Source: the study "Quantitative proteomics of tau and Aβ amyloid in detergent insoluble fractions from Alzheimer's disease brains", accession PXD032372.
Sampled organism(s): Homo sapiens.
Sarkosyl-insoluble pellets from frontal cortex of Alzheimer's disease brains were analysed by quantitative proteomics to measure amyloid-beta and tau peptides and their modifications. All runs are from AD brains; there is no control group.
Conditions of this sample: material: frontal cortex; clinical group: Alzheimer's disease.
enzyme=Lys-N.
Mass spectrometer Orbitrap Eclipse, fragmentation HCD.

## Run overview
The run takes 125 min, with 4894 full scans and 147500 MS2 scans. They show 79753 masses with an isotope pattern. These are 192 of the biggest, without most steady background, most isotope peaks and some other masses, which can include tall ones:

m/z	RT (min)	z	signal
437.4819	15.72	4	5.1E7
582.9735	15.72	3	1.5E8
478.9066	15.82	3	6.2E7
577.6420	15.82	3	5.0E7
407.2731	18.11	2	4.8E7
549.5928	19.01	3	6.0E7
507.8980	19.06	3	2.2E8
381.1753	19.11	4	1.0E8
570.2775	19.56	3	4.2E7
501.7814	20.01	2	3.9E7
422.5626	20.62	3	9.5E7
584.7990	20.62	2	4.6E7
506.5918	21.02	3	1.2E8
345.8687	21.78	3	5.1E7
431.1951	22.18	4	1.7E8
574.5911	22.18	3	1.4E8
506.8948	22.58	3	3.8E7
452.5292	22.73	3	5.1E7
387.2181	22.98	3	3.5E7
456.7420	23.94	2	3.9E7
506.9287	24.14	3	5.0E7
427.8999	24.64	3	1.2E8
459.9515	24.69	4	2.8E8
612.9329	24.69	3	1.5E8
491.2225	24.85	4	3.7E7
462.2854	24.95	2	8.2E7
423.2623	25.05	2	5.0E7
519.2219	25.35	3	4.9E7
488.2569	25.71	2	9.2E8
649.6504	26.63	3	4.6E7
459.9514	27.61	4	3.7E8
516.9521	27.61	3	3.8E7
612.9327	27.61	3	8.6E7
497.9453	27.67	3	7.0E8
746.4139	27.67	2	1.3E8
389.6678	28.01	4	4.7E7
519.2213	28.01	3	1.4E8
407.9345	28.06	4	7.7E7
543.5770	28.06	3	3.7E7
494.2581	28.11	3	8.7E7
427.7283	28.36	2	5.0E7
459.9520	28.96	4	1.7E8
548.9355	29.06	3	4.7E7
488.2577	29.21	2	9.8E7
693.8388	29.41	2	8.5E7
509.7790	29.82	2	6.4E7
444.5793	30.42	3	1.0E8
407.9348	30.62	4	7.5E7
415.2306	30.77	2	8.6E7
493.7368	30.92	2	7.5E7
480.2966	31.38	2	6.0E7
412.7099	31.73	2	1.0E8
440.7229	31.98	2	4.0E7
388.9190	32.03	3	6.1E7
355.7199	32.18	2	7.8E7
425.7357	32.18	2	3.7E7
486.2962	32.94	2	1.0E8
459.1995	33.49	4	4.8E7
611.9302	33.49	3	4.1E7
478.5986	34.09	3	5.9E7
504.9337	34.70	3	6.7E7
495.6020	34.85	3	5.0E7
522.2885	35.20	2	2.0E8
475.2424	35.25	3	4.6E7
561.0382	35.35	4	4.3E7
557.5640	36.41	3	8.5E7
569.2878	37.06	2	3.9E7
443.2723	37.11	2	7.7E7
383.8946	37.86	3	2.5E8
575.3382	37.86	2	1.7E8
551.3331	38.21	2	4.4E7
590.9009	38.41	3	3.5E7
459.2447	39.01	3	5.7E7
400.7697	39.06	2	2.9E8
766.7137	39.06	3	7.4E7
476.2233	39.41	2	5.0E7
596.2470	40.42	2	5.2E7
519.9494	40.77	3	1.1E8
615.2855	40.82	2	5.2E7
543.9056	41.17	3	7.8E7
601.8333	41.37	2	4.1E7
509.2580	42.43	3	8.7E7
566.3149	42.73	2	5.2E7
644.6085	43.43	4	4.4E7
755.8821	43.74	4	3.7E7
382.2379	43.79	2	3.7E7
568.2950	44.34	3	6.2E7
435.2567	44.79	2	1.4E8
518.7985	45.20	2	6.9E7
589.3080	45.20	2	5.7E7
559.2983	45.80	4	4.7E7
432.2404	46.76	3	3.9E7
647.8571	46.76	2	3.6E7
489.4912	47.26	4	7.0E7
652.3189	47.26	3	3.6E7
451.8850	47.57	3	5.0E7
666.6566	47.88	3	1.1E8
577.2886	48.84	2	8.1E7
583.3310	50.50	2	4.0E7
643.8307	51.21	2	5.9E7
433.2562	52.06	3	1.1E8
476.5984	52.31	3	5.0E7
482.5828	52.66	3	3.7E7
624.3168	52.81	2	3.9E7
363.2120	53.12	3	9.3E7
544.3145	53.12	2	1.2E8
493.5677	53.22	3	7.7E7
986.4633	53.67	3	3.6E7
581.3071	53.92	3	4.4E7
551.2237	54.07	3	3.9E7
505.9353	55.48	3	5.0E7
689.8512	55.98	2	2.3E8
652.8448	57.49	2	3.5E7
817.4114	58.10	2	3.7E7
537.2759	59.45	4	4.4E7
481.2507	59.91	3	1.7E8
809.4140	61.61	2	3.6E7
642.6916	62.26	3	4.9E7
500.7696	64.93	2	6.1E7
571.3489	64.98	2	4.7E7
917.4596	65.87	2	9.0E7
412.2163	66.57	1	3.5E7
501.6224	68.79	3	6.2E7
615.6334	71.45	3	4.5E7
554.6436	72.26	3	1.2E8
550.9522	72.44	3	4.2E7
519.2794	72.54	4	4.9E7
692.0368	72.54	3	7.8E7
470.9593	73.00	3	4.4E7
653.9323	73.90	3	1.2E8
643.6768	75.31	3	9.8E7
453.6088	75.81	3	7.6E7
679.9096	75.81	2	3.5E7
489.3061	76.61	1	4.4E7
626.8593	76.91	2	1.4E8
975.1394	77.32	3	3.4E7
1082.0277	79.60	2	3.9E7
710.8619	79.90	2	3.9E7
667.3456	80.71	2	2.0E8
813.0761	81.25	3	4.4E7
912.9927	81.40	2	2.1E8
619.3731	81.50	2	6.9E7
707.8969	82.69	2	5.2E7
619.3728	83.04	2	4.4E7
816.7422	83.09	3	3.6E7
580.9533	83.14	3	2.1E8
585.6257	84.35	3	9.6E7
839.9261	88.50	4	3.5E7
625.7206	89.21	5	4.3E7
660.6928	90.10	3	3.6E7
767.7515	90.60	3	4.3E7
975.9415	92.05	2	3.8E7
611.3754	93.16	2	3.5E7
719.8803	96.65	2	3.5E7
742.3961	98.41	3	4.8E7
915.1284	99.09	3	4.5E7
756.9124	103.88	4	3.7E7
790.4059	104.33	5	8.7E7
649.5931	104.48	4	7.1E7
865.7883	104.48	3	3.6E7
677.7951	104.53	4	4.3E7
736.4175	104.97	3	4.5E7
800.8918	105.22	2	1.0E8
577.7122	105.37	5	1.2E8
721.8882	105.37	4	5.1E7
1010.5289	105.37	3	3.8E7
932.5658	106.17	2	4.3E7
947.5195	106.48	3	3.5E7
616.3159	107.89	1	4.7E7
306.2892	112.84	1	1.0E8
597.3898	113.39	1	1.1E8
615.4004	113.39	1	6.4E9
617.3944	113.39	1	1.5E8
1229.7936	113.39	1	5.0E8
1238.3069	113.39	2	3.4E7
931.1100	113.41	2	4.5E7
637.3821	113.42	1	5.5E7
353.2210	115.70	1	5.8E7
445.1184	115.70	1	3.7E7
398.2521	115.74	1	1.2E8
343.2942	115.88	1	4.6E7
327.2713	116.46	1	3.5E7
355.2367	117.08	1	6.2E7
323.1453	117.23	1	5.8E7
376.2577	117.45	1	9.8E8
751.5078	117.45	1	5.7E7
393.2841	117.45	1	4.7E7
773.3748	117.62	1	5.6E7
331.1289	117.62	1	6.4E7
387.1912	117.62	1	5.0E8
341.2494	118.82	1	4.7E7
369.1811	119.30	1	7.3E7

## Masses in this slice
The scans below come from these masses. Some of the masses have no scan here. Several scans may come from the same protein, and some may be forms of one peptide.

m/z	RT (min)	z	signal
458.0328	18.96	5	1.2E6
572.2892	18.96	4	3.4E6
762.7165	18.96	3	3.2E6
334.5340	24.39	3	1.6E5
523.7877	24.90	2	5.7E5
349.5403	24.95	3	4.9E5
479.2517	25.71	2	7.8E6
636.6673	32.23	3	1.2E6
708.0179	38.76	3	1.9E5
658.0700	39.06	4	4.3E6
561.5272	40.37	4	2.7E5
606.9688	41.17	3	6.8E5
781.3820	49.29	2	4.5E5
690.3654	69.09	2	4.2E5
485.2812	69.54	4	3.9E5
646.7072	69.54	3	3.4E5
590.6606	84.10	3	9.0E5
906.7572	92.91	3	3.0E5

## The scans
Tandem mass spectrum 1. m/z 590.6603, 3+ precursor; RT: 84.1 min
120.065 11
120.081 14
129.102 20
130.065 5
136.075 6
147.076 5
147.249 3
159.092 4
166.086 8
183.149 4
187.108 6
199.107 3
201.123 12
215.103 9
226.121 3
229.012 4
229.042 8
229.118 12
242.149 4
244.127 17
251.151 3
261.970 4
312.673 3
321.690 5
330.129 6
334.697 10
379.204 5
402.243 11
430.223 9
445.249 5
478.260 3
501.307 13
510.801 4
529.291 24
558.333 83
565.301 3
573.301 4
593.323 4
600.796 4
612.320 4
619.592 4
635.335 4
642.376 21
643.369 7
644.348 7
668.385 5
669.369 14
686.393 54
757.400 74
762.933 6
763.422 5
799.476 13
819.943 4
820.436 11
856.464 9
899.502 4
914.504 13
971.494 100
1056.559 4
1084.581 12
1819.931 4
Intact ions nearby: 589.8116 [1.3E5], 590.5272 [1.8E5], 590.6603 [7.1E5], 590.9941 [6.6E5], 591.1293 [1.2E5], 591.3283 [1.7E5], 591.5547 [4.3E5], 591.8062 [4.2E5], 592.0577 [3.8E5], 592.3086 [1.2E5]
Rank 1: RIC(cam)VLDVDLQGVRNI
Estimated confidence: 0.99
Source protein: Guanylate kinase (GUK1, Q16774)
Fragment annotation:
120.065 11 none
120.081 14 none
129.102 20 none
130.065 5 none
136.075 6 none
147.076 5 none
147.249 3 none
159.092 4 none
166.086 8 none
183.149 4 none
187.108 6 internal-DV-CO
199.107 3 none
201.123 12 none
215.103 9 internal-DV
226.121 3 none
229.012 4 none
229.042 8 none
229.118 12 y2-NH3
242.149 4 internal-LQ
244.127 17 none
251.151 3 none
261.970 4 none
312.673 3 none
321.690 5 b5 2+
330.129 6 internal-DVD
334.697 10 none
379.204 5 b6 2+
402.243 11 y3
430.223 9 b3
445.249 5 none
478.260 3 none
501.307 13 y4
510.801 4 none
529.291 24 b4
558.333 83 y5
565.301 3 none
573.301 4 none
593.323 4 none
600.796 4 none
612.320 4 none
619.592 4 none
635.335 4 b11 2+
642.376 21 b5
643.369 7 none
644.348 7 none
668.385 5 none
669.369 14 y6-NH3
686.393 54 y6
757.400 74 b6
762.933 6 none
763.422 5 none
799.476 13 y7
819.943 4 b14 2+
820.436 11 none
856.464 9 b7
899.502 4 none
914.504 13 y8
971.494 100 b8
1056.559 4 none
1084.581 12 b9
1819.931 4 none

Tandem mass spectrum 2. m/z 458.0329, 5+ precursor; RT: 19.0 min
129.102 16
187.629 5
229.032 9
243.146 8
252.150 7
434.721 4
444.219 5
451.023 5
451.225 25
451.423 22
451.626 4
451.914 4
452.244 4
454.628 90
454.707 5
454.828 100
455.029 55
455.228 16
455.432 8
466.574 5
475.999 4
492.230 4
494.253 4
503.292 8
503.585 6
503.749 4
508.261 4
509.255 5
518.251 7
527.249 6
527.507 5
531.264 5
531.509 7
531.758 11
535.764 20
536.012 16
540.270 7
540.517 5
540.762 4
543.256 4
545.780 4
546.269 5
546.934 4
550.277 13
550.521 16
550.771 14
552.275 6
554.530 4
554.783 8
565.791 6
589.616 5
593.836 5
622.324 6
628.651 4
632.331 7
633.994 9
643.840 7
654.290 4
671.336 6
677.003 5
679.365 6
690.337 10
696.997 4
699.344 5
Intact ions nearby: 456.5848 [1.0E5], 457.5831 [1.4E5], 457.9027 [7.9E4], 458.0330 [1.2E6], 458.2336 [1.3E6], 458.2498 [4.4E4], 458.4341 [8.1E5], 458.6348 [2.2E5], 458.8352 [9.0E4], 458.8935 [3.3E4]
Rank 1: KEEERQEALRQQEEERKA
Estimated confidence: 0.99
Source protein: Complexin-2 (CPLX2, Q6PUV4)
Fragment annotation:
129.102 16 none
187.629 5 y3 2+
229.032 9 none
243.146 8 y4-H2O 2+
252.150 7 y4 2+
434.721 4 none
444.219 5 none
451.023 5 none
451.225 25 none
451.423 22 none
451.626 4 none
451.914 4 none
452.244 4 none
454.628 90 precursor-NH3 5+
454.707 5 none
454.828 100 precursor-NH3 5+ iso1
455.029 55 precursor-NH3 5+ iso2
455.228 16 precursor-NH3 5+ iso3
455.432 8 none
466.574 5 b11 3+
475.999 4 none
492.230 4 b8-NH3 2+
494.253 4 none
503.292 8 y4
503.585 6 none
503.749 4 none
508.261 4 none
509.255 5 y8 2+
518.251 7 none
527.249 6 none
527.507 5 none
531.264 5 none
531.509 7 none
531.758 11 none
535.764 20 none
536.012 16 none
540.270 7 none
540.517 5 none
540.762 4 none
543.256 4 none
545.780 4 none
546.269 5 none
546.934 4 none
550.277 13 none
550.521 16 none
550.771 14 none
552.275 6 b13 3+
554.530 4 none
554.783 8 none
565.791 6 none
589.616 5 none
593.836 5 none
622.324 6 none
628.651 4 none
632.331 7 y5
633.994 9 y15 3+
643.840 7 y10 2+
654.290 4 none
671.336 6 none
677.003 5 y16 3+
679.365 6 y11 2+
690.337 10 b16 3+
696.997 4 none
699.344 5 none

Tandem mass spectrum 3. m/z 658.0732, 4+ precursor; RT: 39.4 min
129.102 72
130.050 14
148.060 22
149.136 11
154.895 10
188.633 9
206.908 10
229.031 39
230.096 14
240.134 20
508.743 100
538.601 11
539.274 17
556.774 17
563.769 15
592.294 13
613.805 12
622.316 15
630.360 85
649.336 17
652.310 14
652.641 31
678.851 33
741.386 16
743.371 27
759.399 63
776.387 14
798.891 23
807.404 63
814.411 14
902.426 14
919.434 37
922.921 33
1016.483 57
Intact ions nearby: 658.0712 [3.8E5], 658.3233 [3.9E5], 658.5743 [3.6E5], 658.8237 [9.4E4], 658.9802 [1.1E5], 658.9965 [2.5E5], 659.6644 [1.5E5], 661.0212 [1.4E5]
Rank 1: KEEKEAEEKAALEQPC(cam)EGSLTRP
Estimated confidence: 0.90
Source protein: Complexin-2 (CPLX2, Q6PUV4)
Fragment annotation:
129.102 72 none
130.050 14 none
148.060 22 none
149.136 11 none
154.895 10 none
188.633 9 none
206.908 10 none
229.031 39 none
230.096 14 none
240.134 20 b2-H2O
508.743 100 y9 2+
538.601 11 b14 3+
539.274 17 none
556.774 17 none
563.769 15 y10-H2O 2+
592.294 13 none
613.805 12 b11-NH3 2+
622.316 15 b11 2+
630.360 85 y6
649.336 17 none
652.310 14 none
652.641 31 none
678.851 33 b12 2+
741.386 16 y7-H2O
743.371 27 b13 2+
759.399 63 y7
776.387 14 none
798.891 23 b14-NH3 2+
807.404 63 b14 2+
814.411 14 none
902.426 14 none
919.434 37 y8
922.921 33 none
1016.483 57 y9

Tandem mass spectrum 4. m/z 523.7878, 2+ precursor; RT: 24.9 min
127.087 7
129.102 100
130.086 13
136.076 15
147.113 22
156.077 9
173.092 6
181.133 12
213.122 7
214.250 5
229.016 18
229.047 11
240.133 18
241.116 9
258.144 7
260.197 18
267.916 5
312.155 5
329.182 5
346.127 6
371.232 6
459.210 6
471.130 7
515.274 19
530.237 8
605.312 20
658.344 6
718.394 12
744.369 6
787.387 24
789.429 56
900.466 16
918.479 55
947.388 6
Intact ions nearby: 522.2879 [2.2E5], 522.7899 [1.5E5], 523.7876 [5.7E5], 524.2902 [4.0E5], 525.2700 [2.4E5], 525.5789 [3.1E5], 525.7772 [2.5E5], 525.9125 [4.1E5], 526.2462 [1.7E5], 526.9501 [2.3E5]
Rank 1: KEALSEEIK
Estimated confidence: 0.99
Source protein: Guanylate kinase (GUK1, Q16774)
Fragment annotation:
127.087 7 none
129.102 100 y1-H2O
130.086 13 y1-NH3
136.076 15 none
147.113 22 y1
156.077 9 none
173.092 6 none
181.133 12 none
213.122 7 b4-NH3 2+
214.250 5 none
229.016 18 none
229.047 11 none
240.133 18 b2-H2O
241.116 9 b2-NH3
258.144 7 b2
260.197 18 y2
267.916 5 none
312.155 5 b3-NH3
329.182 5 b3
346.127 6 internal-SEE
371.232 6 y3-H2O
459.210 6 internal-LSEE
471.130 7 none
515.274 19 precursor-NH3 2+
530.237 8 none
605.312 20 y5
658.344 6 b6
718.394 12 y6
744.369 6 none
787.387 24 b7
789.429 56 y7
900.466 16 b8
918.479 55 y8
947.388 6 none

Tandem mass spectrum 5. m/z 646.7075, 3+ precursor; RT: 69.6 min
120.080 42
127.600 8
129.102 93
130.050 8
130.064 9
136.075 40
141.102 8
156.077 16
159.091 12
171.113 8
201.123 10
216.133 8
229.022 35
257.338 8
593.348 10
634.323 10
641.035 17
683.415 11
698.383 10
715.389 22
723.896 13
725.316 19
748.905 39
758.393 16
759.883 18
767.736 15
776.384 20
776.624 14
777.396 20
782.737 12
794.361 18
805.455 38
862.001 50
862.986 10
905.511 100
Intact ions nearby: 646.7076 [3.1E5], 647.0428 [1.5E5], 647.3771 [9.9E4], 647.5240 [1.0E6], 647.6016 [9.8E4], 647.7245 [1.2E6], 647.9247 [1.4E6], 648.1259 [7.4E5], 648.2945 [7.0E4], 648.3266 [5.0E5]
Rank 1: KSLLTQLRAEDLNIAPR
Estimated confidence: 0.90
Source protein: 2-aminoethanethiol dioxygenase (ADO, Q96SZ5)
Fragment annotation:
120.080 42 none
127.600 8 none
129.102 93 none
130.050 8 none
130.064 9 none
136.075 40 none
141.102 8 none
156.077 16 none
159.091 12 none
171.113 8 none
201.123 10 none
216.133 8 b2
229.022 35 none
257.338 8 none
593.348 10 none
634.323 10 none
641.035 17 precursor-NH3 3+
683.415 11 y6
698.383 10 y12 2+
715.389 22 none
723.896 13 none
725.316 19 none
748.905 39 y13 2+
758.393 16 none
759.883 18 none
767.736 15 none
776.384 20 none
776.624 14 none
777.396 20 none
782.737 12 none
794.361 18 none
805.455 38 y14 2+
862.001 50 y15 2+
862.986 10 none
905.511 100 y16 2+

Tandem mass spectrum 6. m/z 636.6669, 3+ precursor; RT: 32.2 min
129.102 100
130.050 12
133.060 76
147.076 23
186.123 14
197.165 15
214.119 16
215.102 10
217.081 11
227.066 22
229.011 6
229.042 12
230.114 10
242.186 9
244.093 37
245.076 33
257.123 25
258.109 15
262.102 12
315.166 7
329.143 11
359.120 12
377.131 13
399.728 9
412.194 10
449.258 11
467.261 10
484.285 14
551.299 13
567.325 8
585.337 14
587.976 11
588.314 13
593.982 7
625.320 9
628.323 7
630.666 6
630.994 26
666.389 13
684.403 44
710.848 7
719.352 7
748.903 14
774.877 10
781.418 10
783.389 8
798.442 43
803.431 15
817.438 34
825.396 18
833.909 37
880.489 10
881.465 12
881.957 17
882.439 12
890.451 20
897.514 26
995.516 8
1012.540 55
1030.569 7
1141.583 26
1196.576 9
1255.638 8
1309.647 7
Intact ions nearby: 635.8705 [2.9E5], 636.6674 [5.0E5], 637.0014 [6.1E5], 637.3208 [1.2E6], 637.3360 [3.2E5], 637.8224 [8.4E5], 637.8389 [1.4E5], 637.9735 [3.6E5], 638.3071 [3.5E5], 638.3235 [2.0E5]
Rank 1: KLTQQLEEERIQHQQ
Estimated confidence: 0.99
Source protein: Shootin-1 (SHTN1, A0MZ66)
Fragment annotation:
129.102 100 none
130.050 12 y1-NH3
133.060 76 none
147.076 23 y1
186.123 14 none
197.165 15 none
214.119 16 none
215.102 10 none
217.081 11 none
227.066 22 none
229.011 6 none
229.042 12 none
230.114 10 none
242.186 9 b2
244.093 37 none
245.076 33 none
257.123 25 y2-H2O
258.109 15 y2-NH3
262.102 12 none
315.166 7 none
329.143 11 none
359.120 12 none
377.131 13 none
399.728 9 none
412.194 10 y3
449.258 11 none
467.261 10 none
484.285 14 none
551.299 13 none
567.325 8 none
585.337 14 none
587.976 11 none
588.314 13 none
593.982 7 none
625.320 9 none
628.323 7 none
630.666 6 precursor-H2O 3+
630.994 26 precursor-NH3 3+
666.389 13 none
684.403 44 none
710.848 7 y11-NH3 2+
719.352 7 y11 2+
748.903 14 b12 2+
774.877 10 y12-NH3 2+
781.418 10 none
783.389 8 y12 2+
798.442 43 none
803.431 15 none
817.438 34 b13 2+
825.396 18 y13-NH3 2+
833.909 37 y13 2+
880.489 10 none
881.465 12 b14 2+
881.957 17 none
882.439 12 none
890.451 20 y14 2+
897.514 26 none
995.516 8 none
1012.540 55 none
1030.569 7 none
1141.583 26 none
1196.576 9 y9
1255.638 8 none
1309.647 7 y10
Likely co-fragmented peptide: KNLQTVNVDEN (2+), giving y1 133.060, y2 262.102, y3 377.131, b4 484.285, b5 585.337, b6 684.403, b7 798.442, b8 897.514, b9 1012.540, b10 1141.583

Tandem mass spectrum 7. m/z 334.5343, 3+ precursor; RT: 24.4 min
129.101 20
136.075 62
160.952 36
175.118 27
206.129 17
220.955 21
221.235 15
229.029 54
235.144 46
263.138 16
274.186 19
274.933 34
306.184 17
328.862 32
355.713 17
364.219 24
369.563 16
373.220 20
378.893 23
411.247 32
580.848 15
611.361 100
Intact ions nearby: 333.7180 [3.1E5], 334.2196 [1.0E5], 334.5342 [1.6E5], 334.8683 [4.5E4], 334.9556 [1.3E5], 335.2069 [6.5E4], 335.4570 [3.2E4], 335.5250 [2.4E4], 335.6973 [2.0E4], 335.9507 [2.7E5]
Rank 1: KYVSLHVR
Estimated confidence: 0.99
Source protein: N-alpha-acetyltransferase 10 (NAA10, P41227) (or a close relative)
Fragment annotation:
129.101 20 none
136.075 62 immonium Y
160.952 36 none
175.118 27 y1
206.129 17 y3 2+
220.955 21 none
221.235 15 none
229.029 54 none
235.144 46 internal-YV-CO
263.138 16 internal-YV
274.186 19 y2
274.933 34 none
306.184 17 y5 2+
328.862 32 none
355.713 17 none
364.219 24 none
369.563 16 none
373.220 20 b3-H2O
378.893 23 none
411.247 32 y3
580.848 15 none
611.361 100 y5

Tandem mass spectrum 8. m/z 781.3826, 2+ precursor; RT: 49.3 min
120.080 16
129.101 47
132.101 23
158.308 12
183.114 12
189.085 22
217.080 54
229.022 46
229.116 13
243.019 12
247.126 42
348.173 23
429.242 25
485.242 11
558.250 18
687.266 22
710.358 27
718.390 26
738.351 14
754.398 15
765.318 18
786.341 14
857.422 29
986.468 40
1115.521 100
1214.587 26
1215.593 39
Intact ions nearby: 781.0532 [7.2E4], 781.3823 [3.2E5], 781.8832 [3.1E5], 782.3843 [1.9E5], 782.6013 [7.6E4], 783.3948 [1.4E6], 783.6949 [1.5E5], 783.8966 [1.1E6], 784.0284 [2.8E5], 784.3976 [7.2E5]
Rank 1: KATQPETTEEVTDL
Estimated confidence: 0.99
Source protein: Shootin-1 (SHTN1, A0MZ66)
Fragment annotation:
120.080 16 none
129.101 47 none
132.101 23 y1
158.308 12 none
183.114 12 b2-NH3
189.085 22 internal-TD-CO
217.080 54 internal-TD
229.022 46 none
229.116 13 y2-H2O
243.019 12 none
247.126 42 y2
348.173 23 y3
429.242 25 b4
485.242 11 none
558.250 18 b10 2+
687.266 22 none
710.358 27 none
718.390 26 none
738.351 14 none
754.398 15 none
765.318 18 none
786.341 14 none
857.422 29 b8
986.468 40 b9
1115.521 100 b10
1214.587 26 b11
1215.593 39 b11 iso1

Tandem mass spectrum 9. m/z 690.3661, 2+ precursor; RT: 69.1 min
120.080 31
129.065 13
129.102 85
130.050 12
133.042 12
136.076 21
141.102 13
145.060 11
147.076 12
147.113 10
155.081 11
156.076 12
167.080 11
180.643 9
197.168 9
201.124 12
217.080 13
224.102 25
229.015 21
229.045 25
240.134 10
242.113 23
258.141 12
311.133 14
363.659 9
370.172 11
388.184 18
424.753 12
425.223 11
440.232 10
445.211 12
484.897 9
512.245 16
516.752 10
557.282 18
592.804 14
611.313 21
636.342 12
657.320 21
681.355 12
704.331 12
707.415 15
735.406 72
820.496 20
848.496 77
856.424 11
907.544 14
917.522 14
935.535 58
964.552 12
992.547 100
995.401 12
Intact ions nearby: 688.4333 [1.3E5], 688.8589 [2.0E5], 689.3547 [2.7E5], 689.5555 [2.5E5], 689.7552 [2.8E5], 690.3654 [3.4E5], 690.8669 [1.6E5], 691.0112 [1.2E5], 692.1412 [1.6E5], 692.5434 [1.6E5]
Rank 1: (ac)-SGPRPVVLSGPSGAG
Estimated confidence: 0.99
Source protein: Guanylate kinase (GUK1, Q16774)
Fragment annotation:
120.080 31 none
129.065 13 y2-H2O
129.102 85 none
130.050 12 b1
133.042 12 none
136.076 21 none
141.102 13 none
145.060 11 internal-SG
147.076 12 y2
147.113 10 none
155.081 11 internal-GP
156.076 12 none
167.080 11 none
180.643 9 none
197.168 9 none
201.124 12 internal-LS
217.080 13 none
224.102 25 internal-SGP-H2O
229.015 21 none
229.045 25 none
240.134 10 none
242.113 23 internal-SGP
258.141 12 none
311.133 14 none
363.659 9 none
370.172 11 y5-H2O
388.184 18 y5
424.753 12 b8 2+
425.223 11 none
440.232 10 b4
445.211 12 y6
484.897 9 none
512.245 16 none
516.752 10 none
557.282 18 none
592.804 14 none
611.313 21 none
636.342 12 b6
657.320 21 none
681.355 12 precursor-H2O 2+
704.331 12 none
707.415 15 a7
735.406 72 b7
820.496 20 none
848.496 77 b8
856.424 11 none
907.544 14 none
917.522 14 b9-H2O
935.535 58 b9
964.552 12 a10
992.547 100 b10
995.401 12 none

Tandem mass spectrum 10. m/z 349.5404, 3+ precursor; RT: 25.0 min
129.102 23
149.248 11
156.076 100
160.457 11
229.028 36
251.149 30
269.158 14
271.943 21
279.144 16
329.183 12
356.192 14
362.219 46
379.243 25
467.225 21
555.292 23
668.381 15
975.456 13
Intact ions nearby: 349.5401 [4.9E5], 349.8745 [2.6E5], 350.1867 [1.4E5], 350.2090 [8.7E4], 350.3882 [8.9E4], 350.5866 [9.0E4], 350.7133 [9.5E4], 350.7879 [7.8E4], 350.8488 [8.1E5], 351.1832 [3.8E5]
Rank 1: KIHLAQSLH
Estimated confidence: 0.99
Source protein: Exportin-2 (CSE1L, P55060)
Fragment annotation:
129.102 23 none
149.248 11 none
156.076 100 y1
160.457 11 none
229.028 36 none
251.149 30 y2-H2O
269.158 14 y2
271.943 21 none
279.144 16 none
329.183 12 internal-QSL
356.192 14 y3
362.219 46 b3-NH3
379.243 25 b3
467.225 21 y4-NH3
555.292 23 y5
668.381 15 y6
975.456 13 none

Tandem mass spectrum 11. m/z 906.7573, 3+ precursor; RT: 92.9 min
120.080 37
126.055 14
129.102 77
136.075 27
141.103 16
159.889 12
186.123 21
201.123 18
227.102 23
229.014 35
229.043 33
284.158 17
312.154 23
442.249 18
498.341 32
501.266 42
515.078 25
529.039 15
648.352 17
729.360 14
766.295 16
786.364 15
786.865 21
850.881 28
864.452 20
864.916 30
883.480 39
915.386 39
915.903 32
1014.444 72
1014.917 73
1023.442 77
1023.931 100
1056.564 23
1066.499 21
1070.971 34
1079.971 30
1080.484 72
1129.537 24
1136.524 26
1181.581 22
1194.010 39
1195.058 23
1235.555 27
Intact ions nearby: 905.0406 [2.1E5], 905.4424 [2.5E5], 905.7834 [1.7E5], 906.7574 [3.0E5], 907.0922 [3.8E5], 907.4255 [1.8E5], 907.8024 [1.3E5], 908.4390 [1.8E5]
Rank 1: (cam)-KKAIPAGC(cam)GDEEEEEEESILDTVL
Estimated confidence: 0.20
Other possibilities: KK(cam)AIPAGC(cam)GDEEEEEEESILDTVL - 0.10; K(cam)KAIPAGC(cam)GDEEEEEEESILDTVL - 0.05
Source protein: Complexin-2 (CPLX2, Q6PUV4), if the peptide is right
Fragment annotation for the leading candidate:
120.080 37 none
126.055 14 none
129.102 77 none
136.075 27 none
141.103 16 none
159.889 12 none
186.123 21 b1
201.123 18 internal-SI
227.102 23 none
229.014 35 none
229.043 33 none
284.158 17 none
312.154 23 none
442.249 18 b8 2+
498.341 32 b4
501.266 42 none
515.078 25 none
529.039 15 none
648.352 17 none
729.360 14 none
766.295 16 none
786.364 15 b14 2+
786.865 21 b14 2+ iso1
850.881 28 b15 2+
864.452 20 none
864.916 30 none
883.480 39 b8
915.386 39 b16 2+
915.903 32 none
1014.444 72 b18-H2O 2+
1014.917 73 b18-NH3 2+
1023.442 77 b18 2+
1023.931 100 none
1056.564 23 none
1066.499 21 none
1070.971 34 b19-H2O 2+
1079.971 30 b19 2+
1080.484 72 none
1129.537 24 none
1136.524 26 b20 2+
1181.581 22 none
1194.010 39 b21 2+
1195.058 23 none
1235.555 27 b22-H2O 2+

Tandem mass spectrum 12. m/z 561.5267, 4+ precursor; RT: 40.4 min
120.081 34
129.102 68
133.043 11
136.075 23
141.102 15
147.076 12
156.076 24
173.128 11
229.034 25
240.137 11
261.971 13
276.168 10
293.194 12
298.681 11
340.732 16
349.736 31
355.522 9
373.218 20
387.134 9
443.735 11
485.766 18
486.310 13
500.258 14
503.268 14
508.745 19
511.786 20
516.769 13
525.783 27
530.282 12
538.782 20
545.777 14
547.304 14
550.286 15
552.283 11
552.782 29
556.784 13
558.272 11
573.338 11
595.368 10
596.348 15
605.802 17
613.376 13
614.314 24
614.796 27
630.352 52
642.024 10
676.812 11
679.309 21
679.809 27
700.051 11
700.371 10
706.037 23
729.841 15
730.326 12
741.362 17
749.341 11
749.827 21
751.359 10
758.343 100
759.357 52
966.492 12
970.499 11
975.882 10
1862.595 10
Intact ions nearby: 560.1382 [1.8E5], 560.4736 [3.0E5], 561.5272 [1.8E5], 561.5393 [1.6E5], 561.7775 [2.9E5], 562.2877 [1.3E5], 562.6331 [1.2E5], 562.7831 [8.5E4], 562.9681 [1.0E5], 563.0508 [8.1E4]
Relative to scan 3, the neutral mass is about 386.19 Da lighter. Shared peaks include scan 3's y6 and y9 2+. Moved by the same mass, divided by the ion's charge: that scan's b12 2+ to 485.766 (b9 2+ here), b13 2+ to 550.286 (b10 2+ here), b14 2+ to 614.314 (b11 2+ here), y7 to 373.218 (y3 here).
Rank 1: KEAEEKAALEQPC(cam)EGSLTRP
Estimated confidence: 0.90
Source protein: Complexin-2 (CPLX2, Q6PUV4)
Fragment annotation:
120.081 34 none
129.102 68 none
133.043 11 immonium C(cam)
136.075 23 none
141.102 15 none
147.076 12 none
156.076 24 none
173.128 11 none
229.034 25 none
240.137 11 b2-H2O
261.971 13 none
276.168 10 none
293.194 12 none
298.681 11 none
340.732 16 none
349.736 31 none
355.522 9 none
373.218 20 y3
387.134 9 none
443.735 11 none
485.766 18 b9 2+
486.310 13 y4
500.258 14 none
503.268 14 none
508.745 19 y9 2+
511.786 20 none
516.769 13 none
525.783 27 none
530.282 12 none
538.782 20 none
545.777 14 none
547.304 14 none
550.286 15 b10 2+
552.283 11 none
552.782 29 none
556.784 13 none
558.272 11 none
573.338 11 y5
595.368 10 none
596.348 15 none
605.802 17 b11-NH3 2+
613.376 13 none
614.314 24 b11 2+
614.796 27 none
630.352 52 y6
642.024 10 none
676.812 11 none
679.309 21 none
679.809 27 none
700.051 11 none
700.371 10 none
706.037 23 none
729.841 15 none
730.326 12 none
741.362 17 none
749.341 11 none
749.827 21 none
751.359 10 none
758.343 100 none
759.357 52 none
966.492 12 none
970.499 11 none
975.882 10 none
1862.595 10 none

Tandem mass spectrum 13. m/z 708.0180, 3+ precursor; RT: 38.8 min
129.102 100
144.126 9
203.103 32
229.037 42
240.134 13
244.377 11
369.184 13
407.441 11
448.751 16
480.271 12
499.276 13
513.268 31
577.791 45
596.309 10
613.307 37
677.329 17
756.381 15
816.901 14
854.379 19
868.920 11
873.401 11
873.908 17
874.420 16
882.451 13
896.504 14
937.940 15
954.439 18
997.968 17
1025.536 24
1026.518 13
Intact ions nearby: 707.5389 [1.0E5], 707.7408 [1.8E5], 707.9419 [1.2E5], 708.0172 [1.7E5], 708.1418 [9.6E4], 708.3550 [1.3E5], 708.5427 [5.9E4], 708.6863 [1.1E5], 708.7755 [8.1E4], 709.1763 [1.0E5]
Rank 1: KEQAIGEYEDLRAENQKT
Estimated confidence: 0.90
Source protein: Shootin-1 (SHTN1, A0MZ66)
Fragment annotation:
129.102 100 none
144.126 9 none
203.103 32 none
229.037 42 none
240.134 13 b2-H2O
244.377 11 none
369.184 13 none
407.441 11 none
448.751 16 none
480.271 12 y8 2+
499.276 13 none
513.268 31 none
577.791 45 none
596.309 10 none
613.307 37 none
677.329 17 none
756.381 15 b7
816.901 14 b14 2+
854.379 19 none
868.920 11 y15 2+
873.401 11 none
873.908 17 b15 2+
874.420 16 none
882.451 13 none
896.504 14 none
937.940 15 b16 2+
954.439 18 none
997.968 17 none
1025.536 24 none
1026.518 13 none

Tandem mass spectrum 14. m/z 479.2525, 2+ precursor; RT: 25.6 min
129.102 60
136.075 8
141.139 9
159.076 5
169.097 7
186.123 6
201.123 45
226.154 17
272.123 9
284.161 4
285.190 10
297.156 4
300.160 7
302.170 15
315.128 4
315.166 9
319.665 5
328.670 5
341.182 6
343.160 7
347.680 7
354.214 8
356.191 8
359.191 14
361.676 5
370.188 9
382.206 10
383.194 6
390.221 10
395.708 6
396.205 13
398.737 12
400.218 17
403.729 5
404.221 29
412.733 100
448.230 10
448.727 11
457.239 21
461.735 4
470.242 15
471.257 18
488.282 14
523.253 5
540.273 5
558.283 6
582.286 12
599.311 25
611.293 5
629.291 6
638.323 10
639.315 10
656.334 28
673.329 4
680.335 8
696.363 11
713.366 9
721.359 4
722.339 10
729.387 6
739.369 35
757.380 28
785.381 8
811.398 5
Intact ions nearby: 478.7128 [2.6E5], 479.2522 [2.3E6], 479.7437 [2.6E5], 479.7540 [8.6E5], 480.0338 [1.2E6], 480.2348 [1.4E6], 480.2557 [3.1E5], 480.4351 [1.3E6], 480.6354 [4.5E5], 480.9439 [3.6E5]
Rank 1: unknown

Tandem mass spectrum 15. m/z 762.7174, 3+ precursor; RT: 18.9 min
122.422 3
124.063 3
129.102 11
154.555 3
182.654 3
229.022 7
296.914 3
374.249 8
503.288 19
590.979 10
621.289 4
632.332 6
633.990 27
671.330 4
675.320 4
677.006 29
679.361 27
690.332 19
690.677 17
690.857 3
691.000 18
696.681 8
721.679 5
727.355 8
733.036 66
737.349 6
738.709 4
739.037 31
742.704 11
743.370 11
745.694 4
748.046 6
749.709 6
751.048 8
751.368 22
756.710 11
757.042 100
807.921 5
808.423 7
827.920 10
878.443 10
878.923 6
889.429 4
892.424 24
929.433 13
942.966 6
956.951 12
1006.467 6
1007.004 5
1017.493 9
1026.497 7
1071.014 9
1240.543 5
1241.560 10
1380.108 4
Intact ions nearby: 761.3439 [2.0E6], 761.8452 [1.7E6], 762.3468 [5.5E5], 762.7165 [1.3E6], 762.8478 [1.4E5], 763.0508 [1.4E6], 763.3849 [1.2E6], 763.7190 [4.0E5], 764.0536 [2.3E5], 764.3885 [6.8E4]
The same neutral mass as scan 2, at another charge and at about the same time. The peaks in common include that scan's y4, y5, y11 2+, y15 3+ and y16 3+.
Rank 1: KEEERQEALRQQEEERKA
Estimated confidence: 0.90
Source protein: Complexin-2 (CPLX2, Q6PUV4)
Fragment annotation:
122.422 3 none
124.063 3 none
129.102 11 none
154.555 3 none
182.654 3 none
229.022 7 none
296.914 3 none
374.249 8 y3
503.288 19 y4
590.979 10 none
621.289 4 none
632.332 6 y5
633.990 27 y15 3+
671.330 4 none
675.320 4 none
677.006 29 y16 3+
679.361 27 y11 2+
690.332 19 none
690.677 17 none
690.857 3 b11-NH3 2+
691.000 18 none
696.681 8 none
721.679 5 none
727.355 8 none
733.036 66 none
737.349 6 none
738.709 4 none
739.037 31 none
742.704 11 none
743.370 11 y6-H2O
745.694 4 none
748.046 6 none
749.709 6 none
751.048 8 none
751.368 22 none
756.710 11 precursor-H2O 3+
757.042 100 precursor-NH3 3+
807.921 5 y13 2+
808.423 7 y13 2+ iso1
827.920 10 b13 2+
878.443 10 none
878.923 6 none
889.429 4 y7
892.424 24 b14 2+
929.433 13 b7
942.966 6 none
956.951 12 b15 2+
1006.467 6 none
1007.004 5 none
1017.493 9 y8
1026.497 7 b16-NH3 2+
1071.014 9 y17-NH3 2+
1240.543 5 none
1241.560 10 none
1380.108 4 none

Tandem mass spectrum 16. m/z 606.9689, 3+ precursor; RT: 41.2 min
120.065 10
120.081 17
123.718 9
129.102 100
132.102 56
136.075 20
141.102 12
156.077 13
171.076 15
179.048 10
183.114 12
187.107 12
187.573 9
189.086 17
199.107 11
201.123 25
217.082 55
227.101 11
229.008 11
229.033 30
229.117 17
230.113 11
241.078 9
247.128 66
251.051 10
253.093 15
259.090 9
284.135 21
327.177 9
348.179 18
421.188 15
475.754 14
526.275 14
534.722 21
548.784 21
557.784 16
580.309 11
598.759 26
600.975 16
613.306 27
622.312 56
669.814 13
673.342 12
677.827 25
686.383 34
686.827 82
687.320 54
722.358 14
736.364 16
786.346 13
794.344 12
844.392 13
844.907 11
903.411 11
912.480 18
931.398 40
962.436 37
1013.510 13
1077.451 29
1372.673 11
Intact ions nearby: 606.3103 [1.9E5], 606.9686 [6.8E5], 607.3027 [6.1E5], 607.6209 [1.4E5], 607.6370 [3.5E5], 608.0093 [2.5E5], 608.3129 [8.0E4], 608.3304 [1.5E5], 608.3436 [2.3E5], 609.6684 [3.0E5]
Compared with scan 8, this peptide measures about 257.13 Da heavier. Shared peaks include that scan's y1, y2 and y3. Shifted by that mass, divided by the ion's charge: scan 8's b4 to 686.383 (b6 here), b10 to 1372.673 (b12 here), b10 2+ to 686.827 (b12 2+ here).
Rank 1: KEKATQPETTEEVTDL
Estimated confidence: 0.99
Source protein: Shootin-1 (SHTN1, A0MZ66)
Fragment annotation:
120.065 10 none
120.081 17 none
123.718 9 none
129.102 100 none
132.102 56 y1
136.075 20 none
141.102 12 none
156.077 13 none
171.076 15 none
179.048 10 none
183.114 12 internal-VT-H2O
187.107 12 none
187.573 9 none
189.086 17 internal-TD-CO
199.107 11 internal-PE-CO
201.123 25 internal-VT
217.082 55 internal-TD
227.101 11 internal-PE
229.008 11 none
229.033 30 none
229.117 17 y2-H2O
230.113 11 internal-TQ
241.078 9 none
247.128 66 y2
251.051 10 none
253.093 15 none
259.090 9 internal-EE
284.135 21 none
327.177 9 none
348.179 18 y3
421.188 15 none
475.754 14 none
526.275 14 none
534.722 21 none
548.784 21 b10-H2O 2+
557.784 16 b10 2+
580.309 11 none
598.759 26 none
600.975 16 precursor-H2O 3+
613.306 27 b11-H2O 2+
622.312 56 b11 2+
669.814 13 none
673.342 12 none
677.827 25 b12-H2O 2+
686.383 34 b6
686.827 82 b12 2+
687.320 54 y6-H2O
722.358 14 none
736.364 16 b13 2+
786.346 13 none
794.344 12 none
844.392 13 b15 2+
844.907 11 none
903.411 11 none
912.480 18 b8
931.398 40 none
962.436 37 none
1013.510 13 b9
1077.451 29 none
1372.673 11 b12

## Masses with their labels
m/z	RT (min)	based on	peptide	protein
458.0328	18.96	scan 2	KEEERQEALRQQEEERKA	CPLX2
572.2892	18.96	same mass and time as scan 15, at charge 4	KEEERQEALRQQEEERKA	CPLX2
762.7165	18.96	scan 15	KEEERQEALRQQEEERKA	CPLX2
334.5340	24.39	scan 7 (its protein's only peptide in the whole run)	KYVSLHVR	NAA10 (or a close relative) (rests on one peptide)
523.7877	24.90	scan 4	KEALSEEIK	GUK1
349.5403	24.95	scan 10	KIHLAQSLH	CSE1L
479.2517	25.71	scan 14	unknown	-
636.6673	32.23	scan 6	KLTQQLEEERIQHQQ	SHTN1
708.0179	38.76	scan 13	KEQAIGEYEDLRAENQKT	SHTN1
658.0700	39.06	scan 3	KEEKEAEEKAALEQPC(cam)EGSLTRP	CPLX2
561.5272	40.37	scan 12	KEAEEKAALEQPC(cam)EGSLTRP	CPLX2
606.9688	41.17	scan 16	KEKATQPETTEEVTDL	SHTN1
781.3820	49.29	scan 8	KATQPETTEEVTDL	SHTN1
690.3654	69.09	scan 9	(ac)-SGPRPVVLSGPSGAG	GUK1
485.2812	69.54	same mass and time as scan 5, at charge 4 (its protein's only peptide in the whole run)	KSLLTQLRAEDLNIAPR	ADO (rests on one peptide)
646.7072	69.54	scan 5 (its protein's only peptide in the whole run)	KSLLTQLRAEDLNIAPR	ADO (rests on one peptide)
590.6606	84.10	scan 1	RIC(cam)VLDVDLQGVRNI	GUK1
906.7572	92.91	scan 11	(cam)-KKAIPAGC(cam)GDEEEEEEESILDTVL (only a guess)	CPLX2, if the peptide is right

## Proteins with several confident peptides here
- Scans 1, 4 and 9: 3 peptides of Guanylate kinase (GUK1, Q16774). These scans cover residues 2-16, 96-110 and 182-190 of its 197 residues.
- Scans 2, 3, 12 and 15: 3 peptides of Complexin-2 (CPLX2, Q6PUV4). These scans cover residues 33-50 and 75-97 of its 134 residues. Scan 11 may belong here too.
- Scans 6, 8, 13 and 16: 4 peptides of Shootin-1 (SHTN1, A0MZ66). These scans cover residues 17-34, 271-285 and 390-405 of its 631 residues.